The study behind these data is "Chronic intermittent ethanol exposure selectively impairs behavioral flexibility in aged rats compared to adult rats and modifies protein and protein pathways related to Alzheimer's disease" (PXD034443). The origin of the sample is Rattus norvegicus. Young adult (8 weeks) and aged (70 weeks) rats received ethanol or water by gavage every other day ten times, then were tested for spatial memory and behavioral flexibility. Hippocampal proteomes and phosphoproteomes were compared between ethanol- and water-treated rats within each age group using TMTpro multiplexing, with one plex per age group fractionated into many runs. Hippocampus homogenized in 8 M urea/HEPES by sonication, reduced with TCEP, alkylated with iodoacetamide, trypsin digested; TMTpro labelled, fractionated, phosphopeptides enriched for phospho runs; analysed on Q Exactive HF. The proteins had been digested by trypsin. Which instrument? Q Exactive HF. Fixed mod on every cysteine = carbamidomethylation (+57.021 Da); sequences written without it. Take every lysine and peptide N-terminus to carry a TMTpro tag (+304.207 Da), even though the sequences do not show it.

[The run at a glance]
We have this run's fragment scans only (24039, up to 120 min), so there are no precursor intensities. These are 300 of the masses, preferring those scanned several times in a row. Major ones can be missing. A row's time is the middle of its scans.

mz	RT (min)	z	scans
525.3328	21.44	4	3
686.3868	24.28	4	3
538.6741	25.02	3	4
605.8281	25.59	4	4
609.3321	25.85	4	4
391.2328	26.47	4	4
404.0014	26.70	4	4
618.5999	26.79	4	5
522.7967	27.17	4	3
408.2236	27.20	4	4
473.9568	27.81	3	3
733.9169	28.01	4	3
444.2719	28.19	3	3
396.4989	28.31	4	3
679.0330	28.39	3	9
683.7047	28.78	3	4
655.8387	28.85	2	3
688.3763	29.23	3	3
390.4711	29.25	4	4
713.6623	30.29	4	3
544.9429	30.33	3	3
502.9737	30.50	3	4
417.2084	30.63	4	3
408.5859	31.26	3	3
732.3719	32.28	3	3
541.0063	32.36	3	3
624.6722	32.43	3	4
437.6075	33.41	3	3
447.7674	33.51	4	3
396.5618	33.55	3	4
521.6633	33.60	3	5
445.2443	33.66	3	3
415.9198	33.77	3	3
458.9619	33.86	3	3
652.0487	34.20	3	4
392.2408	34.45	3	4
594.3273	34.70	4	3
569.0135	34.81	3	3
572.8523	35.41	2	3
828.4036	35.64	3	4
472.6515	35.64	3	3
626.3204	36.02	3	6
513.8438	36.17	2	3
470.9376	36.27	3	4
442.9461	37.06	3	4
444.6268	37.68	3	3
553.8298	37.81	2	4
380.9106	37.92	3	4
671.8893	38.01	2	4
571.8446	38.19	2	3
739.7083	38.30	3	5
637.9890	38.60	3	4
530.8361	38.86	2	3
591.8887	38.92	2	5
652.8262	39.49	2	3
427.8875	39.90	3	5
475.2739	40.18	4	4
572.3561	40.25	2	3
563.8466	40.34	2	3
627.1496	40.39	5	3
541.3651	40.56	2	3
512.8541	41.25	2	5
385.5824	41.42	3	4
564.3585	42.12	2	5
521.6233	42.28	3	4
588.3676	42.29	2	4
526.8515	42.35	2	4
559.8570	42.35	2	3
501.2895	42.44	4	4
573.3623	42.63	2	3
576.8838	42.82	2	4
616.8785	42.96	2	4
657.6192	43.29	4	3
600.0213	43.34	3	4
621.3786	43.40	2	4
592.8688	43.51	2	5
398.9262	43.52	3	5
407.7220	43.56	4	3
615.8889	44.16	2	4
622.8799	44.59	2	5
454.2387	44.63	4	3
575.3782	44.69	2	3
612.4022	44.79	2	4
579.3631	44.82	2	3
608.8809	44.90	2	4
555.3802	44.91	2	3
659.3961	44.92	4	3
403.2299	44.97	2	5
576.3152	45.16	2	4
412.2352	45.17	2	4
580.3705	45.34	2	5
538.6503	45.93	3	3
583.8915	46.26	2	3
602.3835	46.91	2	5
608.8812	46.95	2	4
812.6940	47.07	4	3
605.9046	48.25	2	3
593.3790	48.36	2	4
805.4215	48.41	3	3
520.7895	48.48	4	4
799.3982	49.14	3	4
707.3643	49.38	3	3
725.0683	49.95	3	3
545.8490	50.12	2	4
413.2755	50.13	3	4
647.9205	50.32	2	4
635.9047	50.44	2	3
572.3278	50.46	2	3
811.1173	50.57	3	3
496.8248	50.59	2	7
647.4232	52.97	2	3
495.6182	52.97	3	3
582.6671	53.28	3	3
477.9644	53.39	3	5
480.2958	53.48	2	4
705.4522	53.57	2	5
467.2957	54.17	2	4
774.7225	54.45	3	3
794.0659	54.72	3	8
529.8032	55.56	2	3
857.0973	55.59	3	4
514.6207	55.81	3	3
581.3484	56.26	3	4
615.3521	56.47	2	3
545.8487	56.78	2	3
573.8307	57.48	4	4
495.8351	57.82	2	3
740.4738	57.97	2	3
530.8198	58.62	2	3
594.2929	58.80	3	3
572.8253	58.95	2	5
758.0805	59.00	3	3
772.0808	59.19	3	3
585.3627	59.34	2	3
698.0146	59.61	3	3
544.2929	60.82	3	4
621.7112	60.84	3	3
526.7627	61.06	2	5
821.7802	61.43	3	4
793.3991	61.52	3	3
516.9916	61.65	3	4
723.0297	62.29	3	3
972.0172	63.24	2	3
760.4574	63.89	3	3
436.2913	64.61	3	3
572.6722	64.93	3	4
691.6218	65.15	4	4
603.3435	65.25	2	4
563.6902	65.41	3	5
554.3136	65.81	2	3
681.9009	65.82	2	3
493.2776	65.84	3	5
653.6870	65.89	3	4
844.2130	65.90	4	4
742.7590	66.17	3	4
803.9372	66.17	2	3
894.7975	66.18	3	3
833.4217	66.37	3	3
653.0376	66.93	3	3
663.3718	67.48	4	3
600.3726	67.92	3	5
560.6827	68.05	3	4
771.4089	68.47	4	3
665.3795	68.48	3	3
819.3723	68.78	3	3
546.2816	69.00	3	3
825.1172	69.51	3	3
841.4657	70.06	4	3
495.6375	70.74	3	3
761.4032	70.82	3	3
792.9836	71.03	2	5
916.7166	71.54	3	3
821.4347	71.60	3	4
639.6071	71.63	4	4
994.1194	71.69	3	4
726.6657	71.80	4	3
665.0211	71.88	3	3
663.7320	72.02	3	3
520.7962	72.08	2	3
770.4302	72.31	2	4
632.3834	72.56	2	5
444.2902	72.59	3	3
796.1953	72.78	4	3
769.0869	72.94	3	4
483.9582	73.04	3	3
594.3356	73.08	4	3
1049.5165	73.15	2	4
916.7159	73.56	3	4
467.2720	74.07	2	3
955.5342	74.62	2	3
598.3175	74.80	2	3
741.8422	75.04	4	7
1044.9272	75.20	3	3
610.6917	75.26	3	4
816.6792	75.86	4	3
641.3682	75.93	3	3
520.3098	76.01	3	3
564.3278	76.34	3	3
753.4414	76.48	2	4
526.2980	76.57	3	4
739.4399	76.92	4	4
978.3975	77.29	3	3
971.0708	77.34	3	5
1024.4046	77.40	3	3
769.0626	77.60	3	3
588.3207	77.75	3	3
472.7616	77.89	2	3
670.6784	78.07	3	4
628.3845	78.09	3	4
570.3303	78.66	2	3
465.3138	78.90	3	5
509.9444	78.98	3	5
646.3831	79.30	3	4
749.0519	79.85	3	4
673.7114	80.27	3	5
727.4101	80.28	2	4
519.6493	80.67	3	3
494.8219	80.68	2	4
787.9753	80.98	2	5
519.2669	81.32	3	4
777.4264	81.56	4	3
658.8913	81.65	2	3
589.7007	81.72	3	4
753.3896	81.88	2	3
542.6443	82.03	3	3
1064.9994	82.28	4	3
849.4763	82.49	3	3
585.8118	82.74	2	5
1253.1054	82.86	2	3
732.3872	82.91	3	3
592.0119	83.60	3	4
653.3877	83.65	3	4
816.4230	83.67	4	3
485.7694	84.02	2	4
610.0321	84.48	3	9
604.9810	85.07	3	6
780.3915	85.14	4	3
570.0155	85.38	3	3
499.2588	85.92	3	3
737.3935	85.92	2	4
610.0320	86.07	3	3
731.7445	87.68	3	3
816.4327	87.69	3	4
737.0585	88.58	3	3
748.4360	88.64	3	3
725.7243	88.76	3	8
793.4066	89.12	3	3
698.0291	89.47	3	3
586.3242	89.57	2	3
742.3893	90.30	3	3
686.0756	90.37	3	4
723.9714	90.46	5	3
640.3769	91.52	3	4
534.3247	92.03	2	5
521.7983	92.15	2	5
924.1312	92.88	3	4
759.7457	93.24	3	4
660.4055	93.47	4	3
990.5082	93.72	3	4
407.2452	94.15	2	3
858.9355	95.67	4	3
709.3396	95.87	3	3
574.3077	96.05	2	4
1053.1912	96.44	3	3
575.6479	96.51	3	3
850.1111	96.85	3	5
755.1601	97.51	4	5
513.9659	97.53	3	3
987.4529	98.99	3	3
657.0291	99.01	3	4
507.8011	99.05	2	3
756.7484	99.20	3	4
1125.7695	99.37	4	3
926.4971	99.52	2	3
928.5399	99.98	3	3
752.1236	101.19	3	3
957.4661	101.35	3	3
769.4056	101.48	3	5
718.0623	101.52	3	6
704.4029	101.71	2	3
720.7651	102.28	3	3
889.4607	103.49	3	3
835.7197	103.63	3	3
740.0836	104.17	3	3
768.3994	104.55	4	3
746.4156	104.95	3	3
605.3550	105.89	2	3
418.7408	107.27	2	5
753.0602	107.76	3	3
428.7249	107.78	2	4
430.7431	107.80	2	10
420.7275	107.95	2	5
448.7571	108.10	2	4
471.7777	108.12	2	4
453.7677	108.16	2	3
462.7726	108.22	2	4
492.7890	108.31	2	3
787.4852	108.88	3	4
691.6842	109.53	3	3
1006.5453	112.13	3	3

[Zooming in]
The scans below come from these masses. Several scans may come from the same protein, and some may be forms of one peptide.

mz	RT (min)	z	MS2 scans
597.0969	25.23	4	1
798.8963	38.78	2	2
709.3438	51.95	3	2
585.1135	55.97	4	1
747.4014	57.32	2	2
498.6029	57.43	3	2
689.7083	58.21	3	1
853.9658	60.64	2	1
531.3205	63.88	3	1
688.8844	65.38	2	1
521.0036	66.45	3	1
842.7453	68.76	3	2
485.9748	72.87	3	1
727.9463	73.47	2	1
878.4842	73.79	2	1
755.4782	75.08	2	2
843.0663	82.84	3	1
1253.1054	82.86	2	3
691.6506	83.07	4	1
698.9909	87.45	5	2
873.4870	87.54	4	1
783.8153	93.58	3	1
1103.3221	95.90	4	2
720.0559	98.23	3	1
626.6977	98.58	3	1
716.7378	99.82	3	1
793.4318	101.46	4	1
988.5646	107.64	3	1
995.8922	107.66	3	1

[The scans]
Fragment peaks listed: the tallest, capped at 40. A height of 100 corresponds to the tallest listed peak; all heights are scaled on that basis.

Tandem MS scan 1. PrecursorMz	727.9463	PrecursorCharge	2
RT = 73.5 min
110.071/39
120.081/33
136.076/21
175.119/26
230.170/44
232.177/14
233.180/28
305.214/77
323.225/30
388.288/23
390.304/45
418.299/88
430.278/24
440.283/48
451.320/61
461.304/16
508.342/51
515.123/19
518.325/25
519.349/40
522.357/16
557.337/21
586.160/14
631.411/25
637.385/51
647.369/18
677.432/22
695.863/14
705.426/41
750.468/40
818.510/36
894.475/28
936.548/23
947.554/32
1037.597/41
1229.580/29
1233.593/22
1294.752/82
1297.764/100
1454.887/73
Fragment assignments:
y1 +K 451.320
y2 +G 508.342
y3 +E 637.385
y4 +I 750.468
y5 +W 936.548
y6 +T 1037.597
b1 +I 418.299
b2 +T 519.349
b3 +W 705.426
b4 +I 818.510
b5 +E 947.554
a1 390.304
a3 677.432
prec 1454.887
tag ion 305.214
Likeliest peptide: ITWIEGK
Certainty: 0.99

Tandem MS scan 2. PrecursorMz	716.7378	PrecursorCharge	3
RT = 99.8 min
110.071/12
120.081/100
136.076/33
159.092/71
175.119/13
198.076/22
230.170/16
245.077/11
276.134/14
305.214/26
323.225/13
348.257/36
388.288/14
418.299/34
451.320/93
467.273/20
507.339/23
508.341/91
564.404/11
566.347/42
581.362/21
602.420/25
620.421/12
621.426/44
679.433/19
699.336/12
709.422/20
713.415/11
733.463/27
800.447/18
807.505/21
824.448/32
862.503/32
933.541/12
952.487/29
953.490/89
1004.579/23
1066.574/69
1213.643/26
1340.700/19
Fragment assignments:
y1 +K 451.320
y2 +G 508.341
y3 +L 621.426
y4 +W 807.505
b1 +L 418.299
b2 +Y 581.362
b3 +Q 709.422
b4 +D 824.448
b5 +E 953.490
b6 +L 1066.574
b7 +F 1213.643
internal DE 245.077
internal FQ 276.134
imm. F 120.081
imm. Y 136.076
imm. W 159.092
tag ion 305.214
Likeliest peptide: LYQDELFQWLGK
Certainty: 0.99

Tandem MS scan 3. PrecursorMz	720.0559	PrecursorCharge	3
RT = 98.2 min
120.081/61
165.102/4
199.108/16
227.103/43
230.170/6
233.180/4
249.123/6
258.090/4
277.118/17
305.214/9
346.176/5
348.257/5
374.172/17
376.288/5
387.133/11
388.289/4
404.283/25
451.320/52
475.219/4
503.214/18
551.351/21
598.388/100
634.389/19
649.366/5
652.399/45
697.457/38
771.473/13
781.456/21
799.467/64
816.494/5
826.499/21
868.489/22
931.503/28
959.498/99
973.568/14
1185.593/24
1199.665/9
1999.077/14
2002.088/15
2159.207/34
Fragment assignments:
y1 +K 451.320
y2 +F 598.388
y3 +V 697.457
y4 +E 826.499
y5 +F 973.568
y7 +PE 1199.665
b1 +V 404.283
b2 +F 551.351
b3 +T 652.399
b4 +F 799.467
b5 +C 959.498
b7 +PE 1185.593
b3-H2O 634.389
b4-H2O 781.456
a1 376.288
a4 771.473
a5 931.503
internal PE-CO 199.108
internal PE 227.103
internal FT 249.123
internal CP 258.090
internal EF 277.118
internal PEF 374.172
internal CPE 387.133
internal PEFE 503.214
imm. F 120.081
tag ion 305.214
Likeliest peptide: VFTFCPEFEVFK
Certainty: 0.99

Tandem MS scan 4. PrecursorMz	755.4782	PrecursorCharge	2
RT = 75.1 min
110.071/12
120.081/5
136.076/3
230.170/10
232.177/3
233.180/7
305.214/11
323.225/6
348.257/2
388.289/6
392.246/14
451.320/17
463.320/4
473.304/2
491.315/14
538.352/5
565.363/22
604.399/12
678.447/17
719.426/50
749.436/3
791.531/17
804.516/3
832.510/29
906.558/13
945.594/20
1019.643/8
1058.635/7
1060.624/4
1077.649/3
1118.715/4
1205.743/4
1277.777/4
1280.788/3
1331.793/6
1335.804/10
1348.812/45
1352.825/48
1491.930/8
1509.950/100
Fragment assignments:
y1 +K 451.320
y2 +N 565.363
y3 +I 678.447
y4 +I 791.531
y5 +D 906.558
y6 +I 1019.643
y7 +V 1118.715
b1 +S 392.246
b2 +V 491.315
b3 +I 604.399
b4 +D 719.426
b5 +I 832.510
b6 +I 945.594
b2-H2O 473.304
a2 463.320
a5 804.516
prec 1509.950
tag ion 305.214
Likeliest peptide: SVIDIINK
Certainty: 0.99

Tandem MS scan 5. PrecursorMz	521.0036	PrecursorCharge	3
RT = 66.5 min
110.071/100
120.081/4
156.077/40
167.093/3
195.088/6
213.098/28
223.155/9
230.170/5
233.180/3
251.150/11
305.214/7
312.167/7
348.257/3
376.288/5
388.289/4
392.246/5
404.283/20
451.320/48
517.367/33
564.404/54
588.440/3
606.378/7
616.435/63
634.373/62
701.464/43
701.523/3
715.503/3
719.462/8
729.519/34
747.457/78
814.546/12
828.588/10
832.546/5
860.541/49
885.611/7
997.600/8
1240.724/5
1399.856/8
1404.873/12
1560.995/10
Fragment assignments:
y1 +K 451.320
y2 +L 564.404
y3 +H 701.464
y4 +L 814.546
b1 +S 392.246
b3 +EL 634.373
b4 +L 747.457
b5 +L 860.541
b6 +H 997.600
a3 606.378
a4 719.462
a5 832.546
prec 1560.995
internal LH-CO 223.155
internal LH 251.150
imm. H 110.071
tag ion 305.214
Likeliest peptide: SELLLHLK
Certainty: 0.99

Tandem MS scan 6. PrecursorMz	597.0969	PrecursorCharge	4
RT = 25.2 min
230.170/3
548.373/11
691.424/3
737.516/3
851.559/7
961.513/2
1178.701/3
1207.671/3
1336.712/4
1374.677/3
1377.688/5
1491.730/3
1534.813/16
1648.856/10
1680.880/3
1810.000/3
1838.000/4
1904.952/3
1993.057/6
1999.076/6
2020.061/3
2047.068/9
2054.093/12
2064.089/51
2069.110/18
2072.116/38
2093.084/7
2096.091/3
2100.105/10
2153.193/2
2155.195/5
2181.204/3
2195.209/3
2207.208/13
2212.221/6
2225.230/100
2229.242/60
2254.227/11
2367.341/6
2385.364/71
Fragment assignments:
y2 +PK 548.373
y9 1207.671
y10 +E 1336.712
y12 +PT 1534.813
y13 +N 1648.856
b1 +K 737.516
b2 +N 851.559
b5 +PTE 1178.701
b12 1838.000
a12 1810.000
prec 2385.364
Likeliest peptide: KNPTESSGNTGRPK
Certainty: 0.90

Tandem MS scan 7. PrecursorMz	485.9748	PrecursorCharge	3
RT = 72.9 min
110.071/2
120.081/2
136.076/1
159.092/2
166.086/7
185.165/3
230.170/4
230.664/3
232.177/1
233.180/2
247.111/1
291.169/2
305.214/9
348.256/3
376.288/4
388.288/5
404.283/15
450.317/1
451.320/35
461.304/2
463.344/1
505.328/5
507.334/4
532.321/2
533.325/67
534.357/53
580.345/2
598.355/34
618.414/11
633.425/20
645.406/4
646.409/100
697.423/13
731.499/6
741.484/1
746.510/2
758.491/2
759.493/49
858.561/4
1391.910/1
Fragment assignments:
y1 +K 451.320
y2 +M[+15.9949] 598.355
y3 +V 697.423
b1 +V 404.283
b2 +E 533.325
b3 +L 646.409
b4 +L 759.493
b5 +V 858.561
y2-CH4SO 534.357
y2-H2O 580.345
y2-NH3++ 291.169
y3-CH4SO 633.425
y4-CH4SO 746.510
b4-H2O 741.484
a1 376.288
a2 505.328
a3 618.414
a4 731.499
internal VM[+15.9949] 247.111
tag ion 305.214
Likeliest peptide: VELLVM[+15.9949]K
Certainty: 0.99

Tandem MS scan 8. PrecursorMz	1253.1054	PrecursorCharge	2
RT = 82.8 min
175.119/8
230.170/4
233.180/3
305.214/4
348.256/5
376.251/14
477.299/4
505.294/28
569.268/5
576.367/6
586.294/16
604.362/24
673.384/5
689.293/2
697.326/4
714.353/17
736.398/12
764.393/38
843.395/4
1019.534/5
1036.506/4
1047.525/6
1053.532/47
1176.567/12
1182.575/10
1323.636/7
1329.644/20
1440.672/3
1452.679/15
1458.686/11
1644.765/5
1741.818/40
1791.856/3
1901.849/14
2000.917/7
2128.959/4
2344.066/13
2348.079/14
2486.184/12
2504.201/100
Fragment assignments:
y1 +R 175.119
y5 586.294
y6 +Q 714.353
y7 +E 843.395
y9 +PL 1053.532
y10 +E 1182.575
y11 +F 1329.644
y12 +E 1458.686
y13 +W 1644.765
y14 +P 1741.818
y15 +C 1901.849
y16 +V 2000.917
b1 +A 376.251
b2 +E 505.294
b3 +V 604.362
b4 +C 764.393
b6 +PW 1047.525
b7 +E 1176.567
b8 +F 1323.636
b9 +E 1452.679
b12 +PLE 1791.856
y5-NH3 569.268
y6-NH3 697.326
y9-NH3 1036.506
y12-H2O 1440.672
a1 348.256
a2 477.299
a3 576.367
a4 736.398
a6 1019.534
internal PWEFE 689.293
tag ion 305.214
Likeliest peptide: AEVCPWEFEPLEQPNAER
Certainty: 0.99

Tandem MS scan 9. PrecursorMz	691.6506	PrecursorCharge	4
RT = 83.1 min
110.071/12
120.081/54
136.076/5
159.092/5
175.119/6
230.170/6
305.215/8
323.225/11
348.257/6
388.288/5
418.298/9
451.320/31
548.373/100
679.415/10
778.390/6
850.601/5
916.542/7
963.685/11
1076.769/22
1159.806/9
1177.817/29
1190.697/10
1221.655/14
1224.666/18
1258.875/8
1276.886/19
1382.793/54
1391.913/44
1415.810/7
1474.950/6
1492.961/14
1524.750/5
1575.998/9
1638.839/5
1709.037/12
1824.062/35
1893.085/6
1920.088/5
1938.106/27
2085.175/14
Fragment assignments:
y1 +K 451.320
y2 +P 548.373
y3 +M 679.415
b2 +KL 850.601
b3 +L 963.685
b4 +L 1076.769
b5 +T 1177.817
b6 +V 1276.886
b7 +D 1391.913
b8 +T 1492.961
b10 +TD 1709.037
b11 +D 1824.062
b12 +N 1938.106
b13 +F 2085.175
b5-H2O 1159.806
b6-H2O 1258.875
b8-H2O 1474.950
b9-H2O 1575.998
b12-H2O 1920.088
imm. F 120.081
tag ion 305.215
Likeliest peptide: KLLLTVDTTDDNFMPK
Certainty: 0.95

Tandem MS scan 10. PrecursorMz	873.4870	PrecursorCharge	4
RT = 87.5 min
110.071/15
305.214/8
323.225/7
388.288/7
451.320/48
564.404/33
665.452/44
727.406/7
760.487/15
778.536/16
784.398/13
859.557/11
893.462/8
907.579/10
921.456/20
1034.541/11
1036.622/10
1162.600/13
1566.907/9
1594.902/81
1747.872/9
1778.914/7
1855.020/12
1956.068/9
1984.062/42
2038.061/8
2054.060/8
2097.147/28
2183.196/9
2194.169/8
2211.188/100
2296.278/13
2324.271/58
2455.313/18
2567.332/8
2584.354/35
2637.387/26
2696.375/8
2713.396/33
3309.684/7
Fragment assignments:
y1 +K 451.320
y2 +L 564.404
y3 +T 665.452
y4 +L 778.536
y5 +E 907.579
y6 +E 1036.622
b4 784.398
b5 +H 921.456
b6 +L 1034.541
b7 +Q 1162.600
b8 +K 1594.902
b10 +PY 1855.020
b11 +E 1984.062
b12 +I 2097.147
b13 +N 2211.188
b14 +L 2324.271
b15 +M 2455.313
b16 +E 2584.354
b17 +E 2713.396
b13-NH3 2194.169
b16-NH3 2567.332
b17-NH3 2696.375
a5 893.462
a8 1566.907
a11 1956.068
a13 2183.196
a14 2296.278
imm. H 110.071
tag ion 305.214
Likeliest peptide: FMNSHLQKPYEINLMEELTLK
Certainty: 0.99

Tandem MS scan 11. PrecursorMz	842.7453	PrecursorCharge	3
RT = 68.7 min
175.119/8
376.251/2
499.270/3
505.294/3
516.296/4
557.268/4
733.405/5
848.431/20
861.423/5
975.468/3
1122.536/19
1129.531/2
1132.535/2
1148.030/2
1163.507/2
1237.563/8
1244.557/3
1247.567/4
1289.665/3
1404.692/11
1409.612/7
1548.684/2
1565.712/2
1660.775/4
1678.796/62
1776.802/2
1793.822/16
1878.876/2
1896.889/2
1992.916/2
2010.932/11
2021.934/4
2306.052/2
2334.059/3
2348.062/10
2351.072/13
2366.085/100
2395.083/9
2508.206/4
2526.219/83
Fragment assignments:
y1 +R 175.119
y4 +PLM 516.296
y8 861.423
y9 +N 975.468
y10 +F 1122.536
y11 +D 1237.563
y13 +GD 1409.612
y14 +R 1565.712
y15 +L 1678.796
y16 +D 1793.822
y18 +LD 2021.934
b1 +A 376.251
b2 +E 505.294
b4 +LD 733.405
b5 +D 848.431
b9 1289.665
b10 +D 1404.692
b15 1896.889
b16 +N 2010.932
y4-NH3 499.270
y14-NH3 1548.684
y15-H2O 1660.775
y16-NH3 1776.802
b15-H2O 1878.876
b16-H2O 1992.916
prec 2526.219
Likeliest peptide: AELDDLRGDDFNGSSNPLMR
Certainty: 0.99

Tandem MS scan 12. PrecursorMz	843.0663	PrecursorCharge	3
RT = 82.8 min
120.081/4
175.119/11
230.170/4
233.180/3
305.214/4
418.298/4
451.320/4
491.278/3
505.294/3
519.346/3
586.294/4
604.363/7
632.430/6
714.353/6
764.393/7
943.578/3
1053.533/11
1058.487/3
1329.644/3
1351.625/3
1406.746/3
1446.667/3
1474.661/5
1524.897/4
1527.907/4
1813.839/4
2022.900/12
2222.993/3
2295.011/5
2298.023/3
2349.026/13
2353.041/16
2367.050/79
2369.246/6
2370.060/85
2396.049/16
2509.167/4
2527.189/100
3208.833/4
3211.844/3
Fragment assignments:
y1 +R 175.119
y5 586.294
y6 +Q 714.353
y9 +PLE 1053.533
y11 +FE 1329.644
y16 2022.900
b2 +AE 505.294
b3 +V 604.363
b4 +C 764.393
b9 1474.661
b12 +PLE 1813.839
a9 1446.667
prec 2527.189
imm. F 120.081
tag ion 305.214
Likeliest peptide: AEVCPWEFEPLEQPNAER plus a sodium ion in place of a proton (+21.982 Da), site not determined
Certainty: 0.40

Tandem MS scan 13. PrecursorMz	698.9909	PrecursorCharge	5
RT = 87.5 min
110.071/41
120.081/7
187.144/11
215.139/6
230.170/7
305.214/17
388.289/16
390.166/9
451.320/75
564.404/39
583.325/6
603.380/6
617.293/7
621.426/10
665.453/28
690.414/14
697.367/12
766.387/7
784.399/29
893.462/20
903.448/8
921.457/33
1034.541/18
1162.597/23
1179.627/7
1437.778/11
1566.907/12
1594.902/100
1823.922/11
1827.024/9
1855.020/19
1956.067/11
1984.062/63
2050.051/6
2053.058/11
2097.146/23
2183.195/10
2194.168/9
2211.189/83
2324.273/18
Same neutral mass as scan 10, in a different charge state and at about the same time. Shared peaks include that scan's b10, b11, b12, b13, b14, y1, y2 and y3.
Fragment assignments:
y1 +K 451.320
y2 +L 564.404
y3 +T 665.453
b2 +FM 583.325
b3 +N 697.367
b4 +S 784.399
b5 +H 921.457
b6 +L 1034.541
b7 +Q 1162.597
b8 +K 1594.902
b10 +PY 1855.020
b11 +E 1984.062
b12 +I 2097.146
b13 +N 2211.189
b14 +L 2324.273
b4-H2O 766.387
b5-H2O 903.448
b13-NH3 2194.168
a5 893.462
a8 1566.907
a10 1827.024
a11 1956.067
a13 2183.195
internal LT-CO 187.144
internal LT 215.139
internal PYE 390.166
internal PYEIN 617.293
imm. H 110.071
imm. F 120.081
tag ion 305.214
Likeliest peptide: FMNSHLQKPYEINLMEELTLK
Certainty: 0.99

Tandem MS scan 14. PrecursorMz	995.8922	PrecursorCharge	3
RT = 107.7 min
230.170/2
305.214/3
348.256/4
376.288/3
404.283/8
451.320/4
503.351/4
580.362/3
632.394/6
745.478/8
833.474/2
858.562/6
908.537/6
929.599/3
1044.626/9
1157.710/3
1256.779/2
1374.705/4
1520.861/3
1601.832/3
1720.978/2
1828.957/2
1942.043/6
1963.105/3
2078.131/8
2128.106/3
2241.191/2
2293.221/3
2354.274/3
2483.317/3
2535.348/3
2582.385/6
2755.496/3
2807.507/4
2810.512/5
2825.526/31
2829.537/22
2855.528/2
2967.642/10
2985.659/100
Fragment assignments:
y1 +K 451.320
y2 +E 580.362
y5 +SQI 908.537
y9 1374.705
y11 +NI 1601.832
y13 +VQ 1828.957
y14 +I 1942.043
y16 +AD 2128.106
y17 +L 2241.191
y18 +L 2354.274
y19 +E 2483.317
y20 +V 2582.385
b1 +V 404.283
b2 +V 503.351
b3 +E 632.394
b4 +L 745.478
b5 +L 858.562
b6 +A 929.599
b7 +D 1044.626
b8 +I 1157.710
b9 +V 1256.779
b15 1963.105
b16 +D 2078.131
b18 +SQ 2293.221
b20 +IE 2535.348
a1 376.288
prec 2985.659
tag ion 305.214
Likeliest peptide: VVELLADIVQNISLEDSQIEK with a sodium ion in place of a proton (+21.982 Da); the site is not settled
Certainty: 0.90

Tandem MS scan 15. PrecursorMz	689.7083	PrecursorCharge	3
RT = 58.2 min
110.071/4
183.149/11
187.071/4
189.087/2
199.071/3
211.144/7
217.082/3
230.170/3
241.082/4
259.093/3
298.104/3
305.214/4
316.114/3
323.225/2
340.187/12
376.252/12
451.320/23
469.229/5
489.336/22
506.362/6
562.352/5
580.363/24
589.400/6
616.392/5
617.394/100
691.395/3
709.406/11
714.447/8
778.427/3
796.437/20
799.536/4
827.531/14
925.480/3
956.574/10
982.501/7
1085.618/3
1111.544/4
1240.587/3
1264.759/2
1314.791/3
Fragment assignments:
y1 +K 451.320
y2 +E 580.363
y3 +E 709.406
y4 +S 796.437
y5 +E 925.480
y6 +G 982.501
y7 +E 1111.544
y8 +E 1240.587
b1 +A 376.252
b2 +L 489.336
b3 +Q 617.394
b4 +P 714.447
b5 +L 827.531
b6 +E 956.574
b7 +E 1085.618
y2-H2O 562.352
y3-H2O 691.395
y4-H2O 778.427
a3 589.400
a5 799.536
internal PL-CO 183.149
internal EG 187.071
internal ES-CO 189.087
internal ES-H2O 199.071
internal PL 211.144
internal ES 217.082
internal EE-H2O 241.082
internal EE 259.093
internal EEG-H2O 298.104
internal EEG 316.114
internal PLE 340.187
internal PLEE 469.229
tag ion 305.214
Likeliest peptide: ALQPLEEGESEEK
Certainty: 0.99

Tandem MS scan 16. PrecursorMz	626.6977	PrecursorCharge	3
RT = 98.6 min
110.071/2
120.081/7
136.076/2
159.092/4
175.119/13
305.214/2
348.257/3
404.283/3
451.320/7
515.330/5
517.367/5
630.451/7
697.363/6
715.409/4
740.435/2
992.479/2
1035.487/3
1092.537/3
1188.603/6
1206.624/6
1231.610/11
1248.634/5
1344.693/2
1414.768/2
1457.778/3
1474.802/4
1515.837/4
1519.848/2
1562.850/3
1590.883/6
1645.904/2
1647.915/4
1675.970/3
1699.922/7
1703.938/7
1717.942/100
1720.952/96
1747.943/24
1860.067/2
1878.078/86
Fragment assignments:
y1 +R 175.119
y5 515.330
y7 +AE 715.409
y11 1248.634
y13 +LL 1474.802
b1 +V 404.283
b2 +L 517.367
b3 +L 630.451
b12 1590.883
y9-NH3 1035.487
y11-NH3 1231.610
y12-NH3 1344.693
y13-NH3 1457.778
b11-H2O 1515.837
prec 1878.078
imm. W 159.092
tag ion 305.214
Likeliest peptide: VLLPVWEAEGLGLR with a sodium ion in place of a proton (+21.982 Da); the site is not settled
Certainty: 0.90

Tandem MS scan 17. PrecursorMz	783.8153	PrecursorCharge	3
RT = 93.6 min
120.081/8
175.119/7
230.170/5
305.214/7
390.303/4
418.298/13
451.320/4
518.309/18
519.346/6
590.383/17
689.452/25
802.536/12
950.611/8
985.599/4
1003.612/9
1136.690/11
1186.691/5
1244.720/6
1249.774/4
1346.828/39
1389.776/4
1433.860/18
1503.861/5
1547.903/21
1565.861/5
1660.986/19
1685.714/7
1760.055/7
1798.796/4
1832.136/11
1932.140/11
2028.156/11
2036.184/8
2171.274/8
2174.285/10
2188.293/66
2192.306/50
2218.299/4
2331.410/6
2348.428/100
Fragment assignments:
y1 +R 175.119
y4 +PVF 518.309
y5 +K 950.611
y6 +W 1136.690
y7 +L 1249.774
y8 +P 1346.828
y9 +S 1433.860
y10 +N 1547.903
y11 +L 1660.986
y12 +V 1760.055
y14 +TA 1932.140
b1 +L 418.298
b2 +T 519.346
b3 +A 590.383
b4 +V 689.452
b5 +L 802.536
b7 +NS 1003.612
b11 1832.136
b7-H2O 985.599
a1 390.303
imm. F 120.081
tag ion 305.214
Likeliest peptide: LTAVLNSPLWKPVFR
Certainty: 0.99

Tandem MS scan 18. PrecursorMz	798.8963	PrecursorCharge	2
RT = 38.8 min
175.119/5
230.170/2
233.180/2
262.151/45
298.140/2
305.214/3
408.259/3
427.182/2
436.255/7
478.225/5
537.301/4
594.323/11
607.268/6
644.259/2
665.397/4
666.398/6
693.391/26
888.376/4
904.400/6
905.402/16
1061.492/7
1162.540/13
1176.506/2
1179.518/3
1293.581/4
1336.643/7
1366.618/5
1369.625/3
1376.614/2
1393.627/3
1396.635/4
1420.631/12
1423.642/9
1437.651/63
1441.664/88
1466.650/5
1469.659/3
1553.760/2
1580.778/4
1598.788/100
Fragment assignments:
y1 +R 175.119
y2 +S 262.151
y4 +TD 478.225
y5 +E 607.268
y8 +PAE 904.400
b1 +M 436.255
b2 +T 537.301
b3 +G 594.323
b4 +V 693.391
a1 408.259
a4 665.397
internal PAE 298.140
internal PAEE 427.182
tag ion 305.214
Likeliest peptide: MTGVPAEETDSR
Certainty: 0.99

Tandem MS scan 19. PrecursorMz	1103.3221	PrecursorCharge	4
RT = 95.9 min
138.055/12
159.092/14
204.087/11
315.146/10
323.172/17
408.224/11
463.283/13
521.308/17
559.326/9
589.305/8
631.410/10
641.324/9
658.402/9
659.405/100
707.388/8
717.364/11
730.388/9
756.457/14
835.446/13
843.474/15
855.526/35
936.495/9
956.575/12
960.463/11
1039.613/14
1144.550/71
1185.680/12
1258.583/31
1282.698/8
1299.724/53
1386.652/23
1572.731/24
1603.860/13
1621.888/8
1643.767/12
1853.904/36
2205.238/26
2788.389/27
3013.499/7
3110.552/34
Fragment assignments:
y5 589.305
y6 +Q 717.364
y8 +GW 960.463
y10 +PS 1144.550
y11 +N 1258.583
y12 +Q 1386.652
y13 +W 1572.731
y14 +A 1643.767
y16 +PL 1853.904
b2 +SA 463.283
b4 +PV 659.405
b5 +P 756.457
b6 +V 855.526
b7 +T 956.575
b9 +TQ 1185.680
b10 +N 1299.724
b14 1621.888
b8-H2O 1039.613
b10-NH3 1282.698
a4 631.410
internal WQ 315.146
internal PPGA 323.172
internal PPNV 408.224
internal PPNVL 521.308
internal PVTTQN 641.324
internal PPNVLW 707.388
imm. W 159.092
Likeliest peptide: SAPVPVTTQNPPGAPPNVLWQTPLAWQNPSGWQNQTAR
Certainty: 0.90

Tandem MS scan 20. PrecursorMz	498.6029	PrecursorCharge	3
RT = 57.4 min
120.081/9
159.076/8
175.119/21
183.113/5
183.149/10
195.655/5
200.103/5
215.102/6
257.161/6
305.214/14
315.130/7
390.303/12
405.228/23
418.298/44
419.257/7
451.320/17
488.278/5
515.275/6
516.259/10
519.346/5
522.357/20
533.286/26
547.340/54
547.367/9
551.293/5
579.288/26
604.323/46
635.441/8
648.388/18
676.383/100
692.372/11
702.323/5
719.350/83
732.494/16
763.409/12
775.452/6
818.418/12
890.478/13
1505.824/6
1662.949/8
Fragment assignments:
y1 +R 175.119
y3 +MV 405.228
y4 +Q 533.286
y5 +A 604.323
y6 +D 719.350
y7 +V 818.418
b1 +I 418.298
b2 +E 547.340
b3 +E 676.383
b4 +V 775.452
b5 +D 890.478
y2-NH3 257.161
y4-H2O 515.275
y4-NH3 516.259
y6-NH3 702.323
a1 390.303
a2 519.346
a3 648.388
internal AQ 200.103
internal VD 215.102
internal DAQ 315.130
tag ion 305.214
Likeliest peptide: IEEVDAQMVR
Certainty: 0.99

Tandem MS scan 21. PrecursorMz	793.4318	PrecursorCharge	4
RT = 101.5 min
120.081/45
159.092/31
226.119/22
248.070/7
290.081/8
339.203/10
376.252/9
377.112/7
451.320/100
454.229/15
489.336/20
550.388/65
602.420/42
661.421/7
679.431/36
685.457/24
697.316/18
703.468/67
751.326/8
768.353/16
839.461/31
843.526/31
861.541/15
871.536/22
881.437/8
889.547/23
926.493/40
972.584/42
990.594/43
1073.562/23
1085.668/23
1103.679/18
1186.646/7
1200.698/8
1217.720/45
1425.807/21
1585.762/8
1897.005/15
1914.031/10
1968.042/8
Fragment assignments:
y1 +K 451.320
y2 +V 550.388
y3 +E 679.431
y4 +C 839.461
y5 +S 926.493
y6 +F 1073.562
y7 +L 1186.646
b1 +A 376.252
b2 +L 489.336
b3 +L 602.420
b4 +T 703.468
b5 +W 889.547
b6 +T 990.594
b7 +L 1103.679
b8 +N 1217.720
b14 1914.031
y3-H2O 661.421
b4-H2O 685.457
b5-H2O 871.536
b6-H2O 972.584
b7-H2O 1085.668
b8-NH3 1200.698
b10-NH3 1425.807
b14-NH3 1897.005
b15-NH3 1968.042
internal PQ 226.119
internal SC 248.070
internal CE 290.081
internal PQI 339.203
internal SCE 377.112
internal PQID 454.229
internal PQIDNE 697.316
imm. F 120.081
imm. W 159.092
Likeliest peptide: ALLTWTLNPQIDNEALFSCEVK
Certainty: 0.99

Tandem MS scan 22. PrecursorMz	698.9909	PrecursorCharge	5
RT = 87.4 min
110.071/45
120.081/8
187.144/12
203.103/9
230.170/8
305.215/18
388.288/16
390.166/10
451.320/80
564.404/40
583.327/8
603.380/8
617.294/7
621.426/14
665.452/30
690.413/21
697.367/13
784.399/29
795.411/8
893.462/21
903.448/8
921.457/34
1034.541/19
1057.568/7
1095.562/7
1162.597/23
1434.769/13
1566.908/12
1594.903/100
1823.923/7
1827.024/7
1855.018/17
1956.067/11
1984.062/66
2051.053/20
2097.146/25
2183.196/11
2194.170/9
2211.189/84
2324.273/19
The same precursor as scan 13 and at about the same time. The peaks in common include scan 13's b10, b11, b12, b13, b14, y1, y2 and y3.
Fragment assignments:
y1 +K 451.320
y2 +L 564.404
y3 +T 665.452
b2 +FM 583.327
b3 +N 697.367
b4 +S 784.399
b5 +H 921.457
b6 +L 1034.541
b7 +Q 1162.597
b8 +K 1594.903
b10 +PY 1855.018
b11 +E 1984.062
b12 +I 2097.146
b13 +N 2211.189
b14 +L 2324.273
b5-H2O 903.448
b13-NH3 2194.170
a5 893.462
a8 1566.908
a10 1827.024
a11 1956.067
a13 2183.196
internal PYE 390.166
internal PYEIN 617.294
imm. H 110.071
imm. F 120.081
tag ion 305.215
Likeliest peptide: FMNSHLQKPYEINLMEELTLK
Certainty: 0.99

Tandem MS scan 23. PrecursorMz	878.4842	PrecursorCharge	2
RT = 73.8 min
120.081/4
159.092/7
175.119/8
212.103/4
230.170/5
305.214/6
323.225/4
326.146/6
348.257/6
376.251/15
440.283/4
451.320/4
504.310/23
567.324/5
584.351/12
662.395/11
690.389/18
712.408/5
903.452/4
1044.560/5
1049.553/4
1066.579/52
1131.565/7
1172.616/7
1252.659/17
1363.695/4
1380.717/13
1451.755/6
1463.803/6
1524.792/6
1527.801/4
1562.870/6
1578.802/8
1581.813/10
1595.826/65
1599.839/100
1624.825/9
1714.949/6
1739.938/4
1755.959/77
Fragment assignments:
y1 +R 175.119
y5 584.351
y6 +Q 712.408
y9 +PAW 1066.579
y10 +W 1252.659
y11 +Q 1380.717
b1 +A 376.251
b2 +Q 504.310
b3 +W 690.389
b6 +PAW 1044.560
b7 +Q 1172.616
y5-NH3 567.324
y9-NH3 1049.553
y11-NH3 1363.695
a1 348.257
a3 662.395
prec 1755.959
imm. W 159.092
tag ion 305.214
Likeliest peptide: AQWPAWQPVNVR
Certainty: 0.99

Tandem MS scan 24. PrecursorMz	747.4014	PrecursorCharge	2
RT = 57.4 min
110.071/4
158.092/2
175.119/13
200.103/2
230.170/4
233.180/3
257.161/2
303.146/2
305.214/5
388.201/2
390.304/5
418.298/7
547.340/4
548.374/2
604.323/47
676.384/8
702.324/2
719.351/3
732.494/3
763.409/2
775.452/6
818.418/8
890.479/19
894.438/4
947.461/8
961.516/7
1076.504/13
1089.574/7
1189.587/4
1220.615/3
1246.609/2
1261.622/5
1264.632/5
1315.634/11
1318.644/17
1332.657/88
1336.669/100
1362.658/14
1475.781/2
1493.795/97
The same neutral mass as scan 20, at another charge and at about the same time. Recurring here: that scan's b2, b3, b4, b5, y1, y5, y6 and y7.
Fragment assignments:
y1 +R 175.119
y5 604.323
y6 +D 719.351
y7 +V 818.418
y8 +E 947.461
y9 +E 1076.504
b1 +I 418.298
b2 +E 547.340
b3 +E 676.384
b4 +V 775.452
b5 +D 890.479
b6 +A 961.516
b7 +Q 1089.574
b8 +M 1220.615
y1-NH3 158.092
y2-NH3 257.161
y3-NH3 388.201
y6-NH3 702.324
a1 390.304
prec 1493.795
tag ion 305.214
Likeliest peptide: IEEVDAQMVR
Certainty: 0.99

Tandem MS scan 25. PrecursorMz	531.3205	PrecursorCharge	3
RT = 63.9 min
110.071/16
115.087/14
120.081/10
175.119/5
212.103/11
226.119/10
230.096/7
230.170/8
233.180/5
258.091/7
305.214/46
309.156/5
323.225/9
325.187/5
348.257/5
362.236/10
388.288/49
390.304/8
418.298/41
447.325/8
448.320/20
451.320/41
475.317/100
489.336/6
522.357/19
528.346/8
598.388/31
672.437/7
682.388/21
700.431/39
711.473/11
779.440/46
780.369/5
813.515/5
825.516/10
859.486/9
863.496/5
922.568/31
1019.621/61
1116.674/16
Fragment assignments:
y1 +K 451.320
y2 +A 522.357
y3 +C 682.388
y4 +P 779.440
b1 +G 362.236
b2 +I 475.317
b4 +PQ 700.431
b5 +L 813.515
a2 447.325
a4 672.437
tag ion 305.214
Likeliest peptide: GIPQLPCAK
Certainty: 0.99

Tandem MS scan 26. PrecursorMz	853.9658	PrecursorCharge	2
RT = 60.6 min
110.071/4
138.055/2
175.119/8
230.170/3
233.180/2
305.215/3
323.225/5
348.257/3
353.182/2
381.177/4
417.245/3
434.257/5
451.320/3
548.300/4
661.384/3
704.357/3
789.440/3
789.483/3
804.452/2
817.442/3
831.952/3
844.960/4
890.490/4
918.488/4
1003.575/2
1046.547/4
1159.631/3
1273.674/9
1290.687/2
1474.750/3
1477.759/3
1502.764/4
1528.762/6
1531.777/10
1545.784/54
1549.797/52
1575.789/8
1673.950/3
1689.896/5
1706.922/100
Fragment assignments:
y1 +R 175.119
y3 +IE 417.245
y6 +GTE 704.357
y7 +L 817.442
y8 +T 918.488
y9 +Q 1046.547
y10 +L 1159.631
y11 +N 1273.674
b1 +E 434.257
b2 +N 548.300
b3 +L 661.384
b4 +Q 789.440
b5 +T 890.490
b6 +L 1003.575
b9 +GTE 1290.687
prec-H2O++ 844.960
prec 1706.922
tag ion 305.215
Likeliest peptide: ENLQTLGTEIER
Certainty: 0.99

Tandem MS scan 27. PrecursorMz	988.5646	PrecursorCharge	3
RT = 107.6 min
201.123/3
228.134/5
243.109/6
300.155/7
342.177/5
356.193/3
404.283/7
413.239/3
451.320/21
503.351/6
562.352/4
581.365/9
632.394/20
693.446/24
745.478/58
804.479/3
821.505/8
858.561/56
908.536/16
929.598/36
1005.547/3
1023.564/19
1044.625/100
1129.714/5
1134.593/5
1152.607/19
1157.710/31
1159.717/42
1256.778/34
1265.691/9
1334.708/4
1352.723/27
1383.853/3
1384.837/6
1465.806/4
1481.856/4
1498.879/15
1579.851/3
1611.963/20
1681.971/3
Against scan 14, the neutral mass is about 21.98 Da lighter. Recurring here: that scan's b4, b5, b6, b7, b8, b9, y1 and y5. Moved by the same mass: scan 14's y9 to 1352.723, y11 to 1579.851.
Fragment assignments:
y1 +K 451.320
y3 +IE 693.446
y4 +Q 821.505
y5 +S 908.536
y6 +D 1023.564
y7 +E 1152.607
y8 +L 1265.691
y9 +S 1352.723
y10 +I 1465.806
y11 +N 1579.851
b1 +V 404.283
b2 +V 503.351
b3 +E 632.394
b4 +L 745.478
b5 +L 858.561
b6 +A 929.598
b7 +D 1044.625
b8 +I 1157.710
b9 +V 1256.778
b10 +Q 1384.837
b11 +N 1498.879
b12 +I 1611.963
y2-H2O 562.352
y4-NH3 804.479
y6-H2O 1005.547
y7-H2O 1134.593
y9-H2O 1334.708
b11-NH3 1481.856
b13-NH3 1681.971
a8 1129.714
internal IS 201.123
internal VQ 228.134
internal QN 243.109
internal LAD 300.155
internal VQN 342.177
internal QNI 356.193
internal LLAD 413.239
Likeliest peptide: VVELLADIVQNISLEDSQIEK
Certainty: 0.99

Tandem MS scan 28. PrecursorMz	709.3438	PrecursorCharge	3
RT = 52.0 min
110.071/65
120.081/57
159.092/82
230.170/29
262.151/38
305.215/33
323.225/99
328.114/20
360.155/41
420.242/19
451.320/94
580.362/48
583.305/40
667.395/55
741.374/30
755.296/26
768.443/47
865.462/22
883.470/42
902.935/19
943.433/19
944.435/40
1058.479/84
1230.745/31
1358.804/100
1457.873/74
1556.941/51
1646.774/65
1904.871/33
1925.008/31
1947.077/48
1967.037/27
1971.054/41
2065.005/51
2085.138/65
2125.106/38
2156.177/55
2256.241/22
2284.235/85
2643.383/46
Fragment assignments:
y1 +K 451.320
y2 +E 580.362
y3 +S 667.395
y4 +T 768.443
y5 +D 883.470
b2 +YD 583.305
b4 +TG 741.374
b6 +SD 943.433
y5-H2O 865.462
imm. W 159.092
tag ion 305.215
Likeliest peptide: YDTGSDNWDTSEK
Certainty: 0.98

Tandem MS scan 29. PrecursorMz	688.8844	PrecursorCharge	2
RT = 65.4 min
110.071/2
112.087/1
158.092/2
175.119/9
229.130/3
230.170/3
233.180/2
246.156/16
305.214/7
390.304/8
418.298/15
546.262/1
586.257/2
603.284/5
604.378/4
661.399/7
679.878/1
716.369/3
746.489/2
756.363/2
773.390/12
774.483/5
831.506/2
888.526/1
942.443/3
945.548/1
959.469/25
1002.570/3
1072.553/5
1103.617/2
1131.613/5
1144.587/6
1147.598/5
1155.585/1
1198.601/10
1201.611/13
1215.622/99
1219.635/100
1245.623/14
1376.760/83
Fragment assignments:
y1 +R 175.119
y2 +A 246.156
y6 546.262
y7 +G 603.284
y8 +L 716.369
y9 +G 773.390
y10 +W 959.469
b1 +L 418.298
b2 +W 604.378
b3 +G 661.399
b4 +L 774.483
b5 +G 831.506
b6 +G 888.526
b7 +G 945.548
b8 +G 1002.570
b9 +E 1131.613
y1-NH3 158.092
y2-NH3 229.130
y7-NH3 586.257
y9-NH3 756.363
y10-NH3 942.443
a1 390.304
a4 746.489
a9 1103.617
prec-H2O++ 679.878
prec 1376.760
imm. R-NH3 112.087
tag ion 305.214
Likeliest peptide: LWGLGGGGEAR
Certainty: 0.99

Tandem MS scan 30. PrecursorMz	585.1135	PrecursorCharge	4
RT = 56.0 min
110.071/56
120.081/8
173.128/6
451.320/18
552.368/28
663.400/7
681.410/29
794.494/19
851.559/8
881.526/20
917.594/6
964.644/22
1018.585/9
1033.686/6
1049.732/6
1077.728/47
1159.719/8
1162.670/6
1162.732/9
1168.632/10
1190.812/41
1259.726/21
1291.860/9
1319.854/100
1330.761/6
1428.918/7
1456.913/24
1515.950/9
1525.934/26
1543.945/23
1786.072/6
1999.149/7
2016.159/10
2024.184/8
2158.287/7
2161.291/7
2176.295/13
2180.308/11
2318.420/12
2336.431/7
Fragment assignments:
y1 +K 451.320
y2 +T 552.368
y3 +E 681.410
y4 +L 794.494
y5 +S 881.526
y6 +H 1018.585
b2 +KN 851.559
b3 +L 964.644
b4 +L 1077.728
b5 +L 1190.812
b6 +E 1319.854
b7 +H 1456.913
b8 +S 1543.945
b10 +LE 1786.072
y3-H2O 663.400
b8-H2O 1525.934
a4 1049.732
a6 1291.860
a7 1428.918
a8 1515.950
imm. H 110.071
Likeliest peptide: KNLLLEHSLETK
Certainty: 0.99

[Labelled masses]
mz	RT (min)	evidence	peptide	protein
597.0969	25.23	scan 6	KNPTESSGNTGRPK	Gpr158
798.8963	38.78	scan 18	MTGVPAEETDSR	Oxr1
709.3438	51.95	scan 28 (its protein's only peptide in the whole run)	YDTGSDNWDTSEK	Inpp5b (rests on one peptide)
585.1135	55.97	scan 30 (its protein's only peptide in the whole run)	KNLLLEHSLETK	Vps37a (rests on one peptide)
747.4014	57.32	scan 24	IEEVDAQMVR	Uqcrc1
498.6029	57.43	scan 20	IEEVDAQMVR	Uqcrc1
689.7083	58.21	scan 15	ALQPLEEGESEEK	Mvp
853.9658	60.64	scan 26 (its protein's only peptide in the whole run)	ENLQTLGTEIER	Ccdc186 (rests on one peptide)
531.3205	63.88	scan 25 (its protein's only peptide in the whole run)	GIPQLPCAK	Sh3rf1 (rests on one peptide)
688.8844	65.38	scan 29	LWGLGGGGEAR	Oxr1
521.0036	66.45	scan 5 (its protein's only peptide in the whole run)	SELLLHLK	Rassf2 (rests on one peptide)
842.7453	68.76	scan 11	AELDDLRGDDFNGSSNPLMR	Mtcl3
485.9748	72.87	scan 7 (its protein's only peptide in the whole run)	VELLVM[+15.9949]K	Psmd13 (rests on one peptide)
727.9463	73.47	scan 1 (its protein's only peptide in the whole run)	ITWIEGK	Egln1 (rests on one peptide)
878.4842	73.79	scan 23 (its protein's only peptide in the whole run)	AQWPAWQPVNVR	Spondin-1 (A6I893) (rests on one peptide)
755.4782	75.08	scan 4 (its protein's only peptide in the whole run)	SVIDIINK	Plcl2 (rests on one peptide)
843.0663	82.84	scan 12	AEVCPWEFEPLEQPNAER plus a sodium ion in place of a proton (+21.982 Da), site not determined (only a guess)	Gpr158, if the peptide is right
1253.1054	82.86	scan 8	AEVCPWEFEPLEQPNAER	Gpr158
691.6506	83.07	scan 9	KLLLTVDTTDDNFMPK	Hectd3
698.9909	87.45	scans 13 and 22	FMNSHLQKPYEINLMEELTLK	Ddx6
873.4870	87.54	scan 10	FMNSHLQKPYEINLMEELTLK	Ddx6
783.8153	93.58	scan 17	LTAVLNSPLWKPVFR	Zzef1
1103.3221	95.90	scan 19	SAPVPVTTQNPPGAPPNVLWQTPLAWQNPSGWQNQTAR	Maged1
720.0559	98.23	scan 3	VFTFCPEFEVFK	Oxr1
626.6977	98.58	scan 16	VLLPVWEAEGLGLR with a sodium ion in place of a proton (+21.982 Da); the site is not settled	Hectd3
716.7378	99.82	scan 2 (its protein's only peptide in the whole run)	LYQDELFQWLGK	Trhde (rests on one peptide)
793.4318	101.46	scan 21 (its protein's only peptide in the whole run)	ALLTWTLNPQIDNEALFSCEVK	Igsf21 (rests on one peptide)
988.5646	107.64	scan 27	VVELLADIVQNISLEDSQIEK	Uqcrc1
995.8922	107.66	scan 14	VVELLADIVQNISLEDSQIEK plus a sodium ion in place of a proton (+21.982 Da), site not determined	Uqcrc1

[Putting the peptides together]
- Scans 3, 18 and 29: 3 peptides of Oxidation resistance protein 1 (Oxr1, Q4V8B0). These scans cover residues 22-32, 297-308 and 762-773 of its 839 residues.
- Scans 6 and 8: 2 peptides of Metabotropic glycine receptor (Gpr158, D4A6L0). These scans cover residues 790-803 and 1165-1182 of its 1202 residues. Scan 12 may belong here too.
- Scans 9 and 16: 2 peptides of E3 ubiquitin-protein ligase HECTD3 (Hectd3, F1LVZ9). These scans cover residues 61-74 and 293-308 of its 861 residues.
- Scans 14, 20, 24 and 27: 2 peptides of Cytochrome b-c1 complex subunit 1, mitochondrial (Uqcrc1, Q68FY0). These scans cover residues 143-163 and 433-442 of its 480 residues.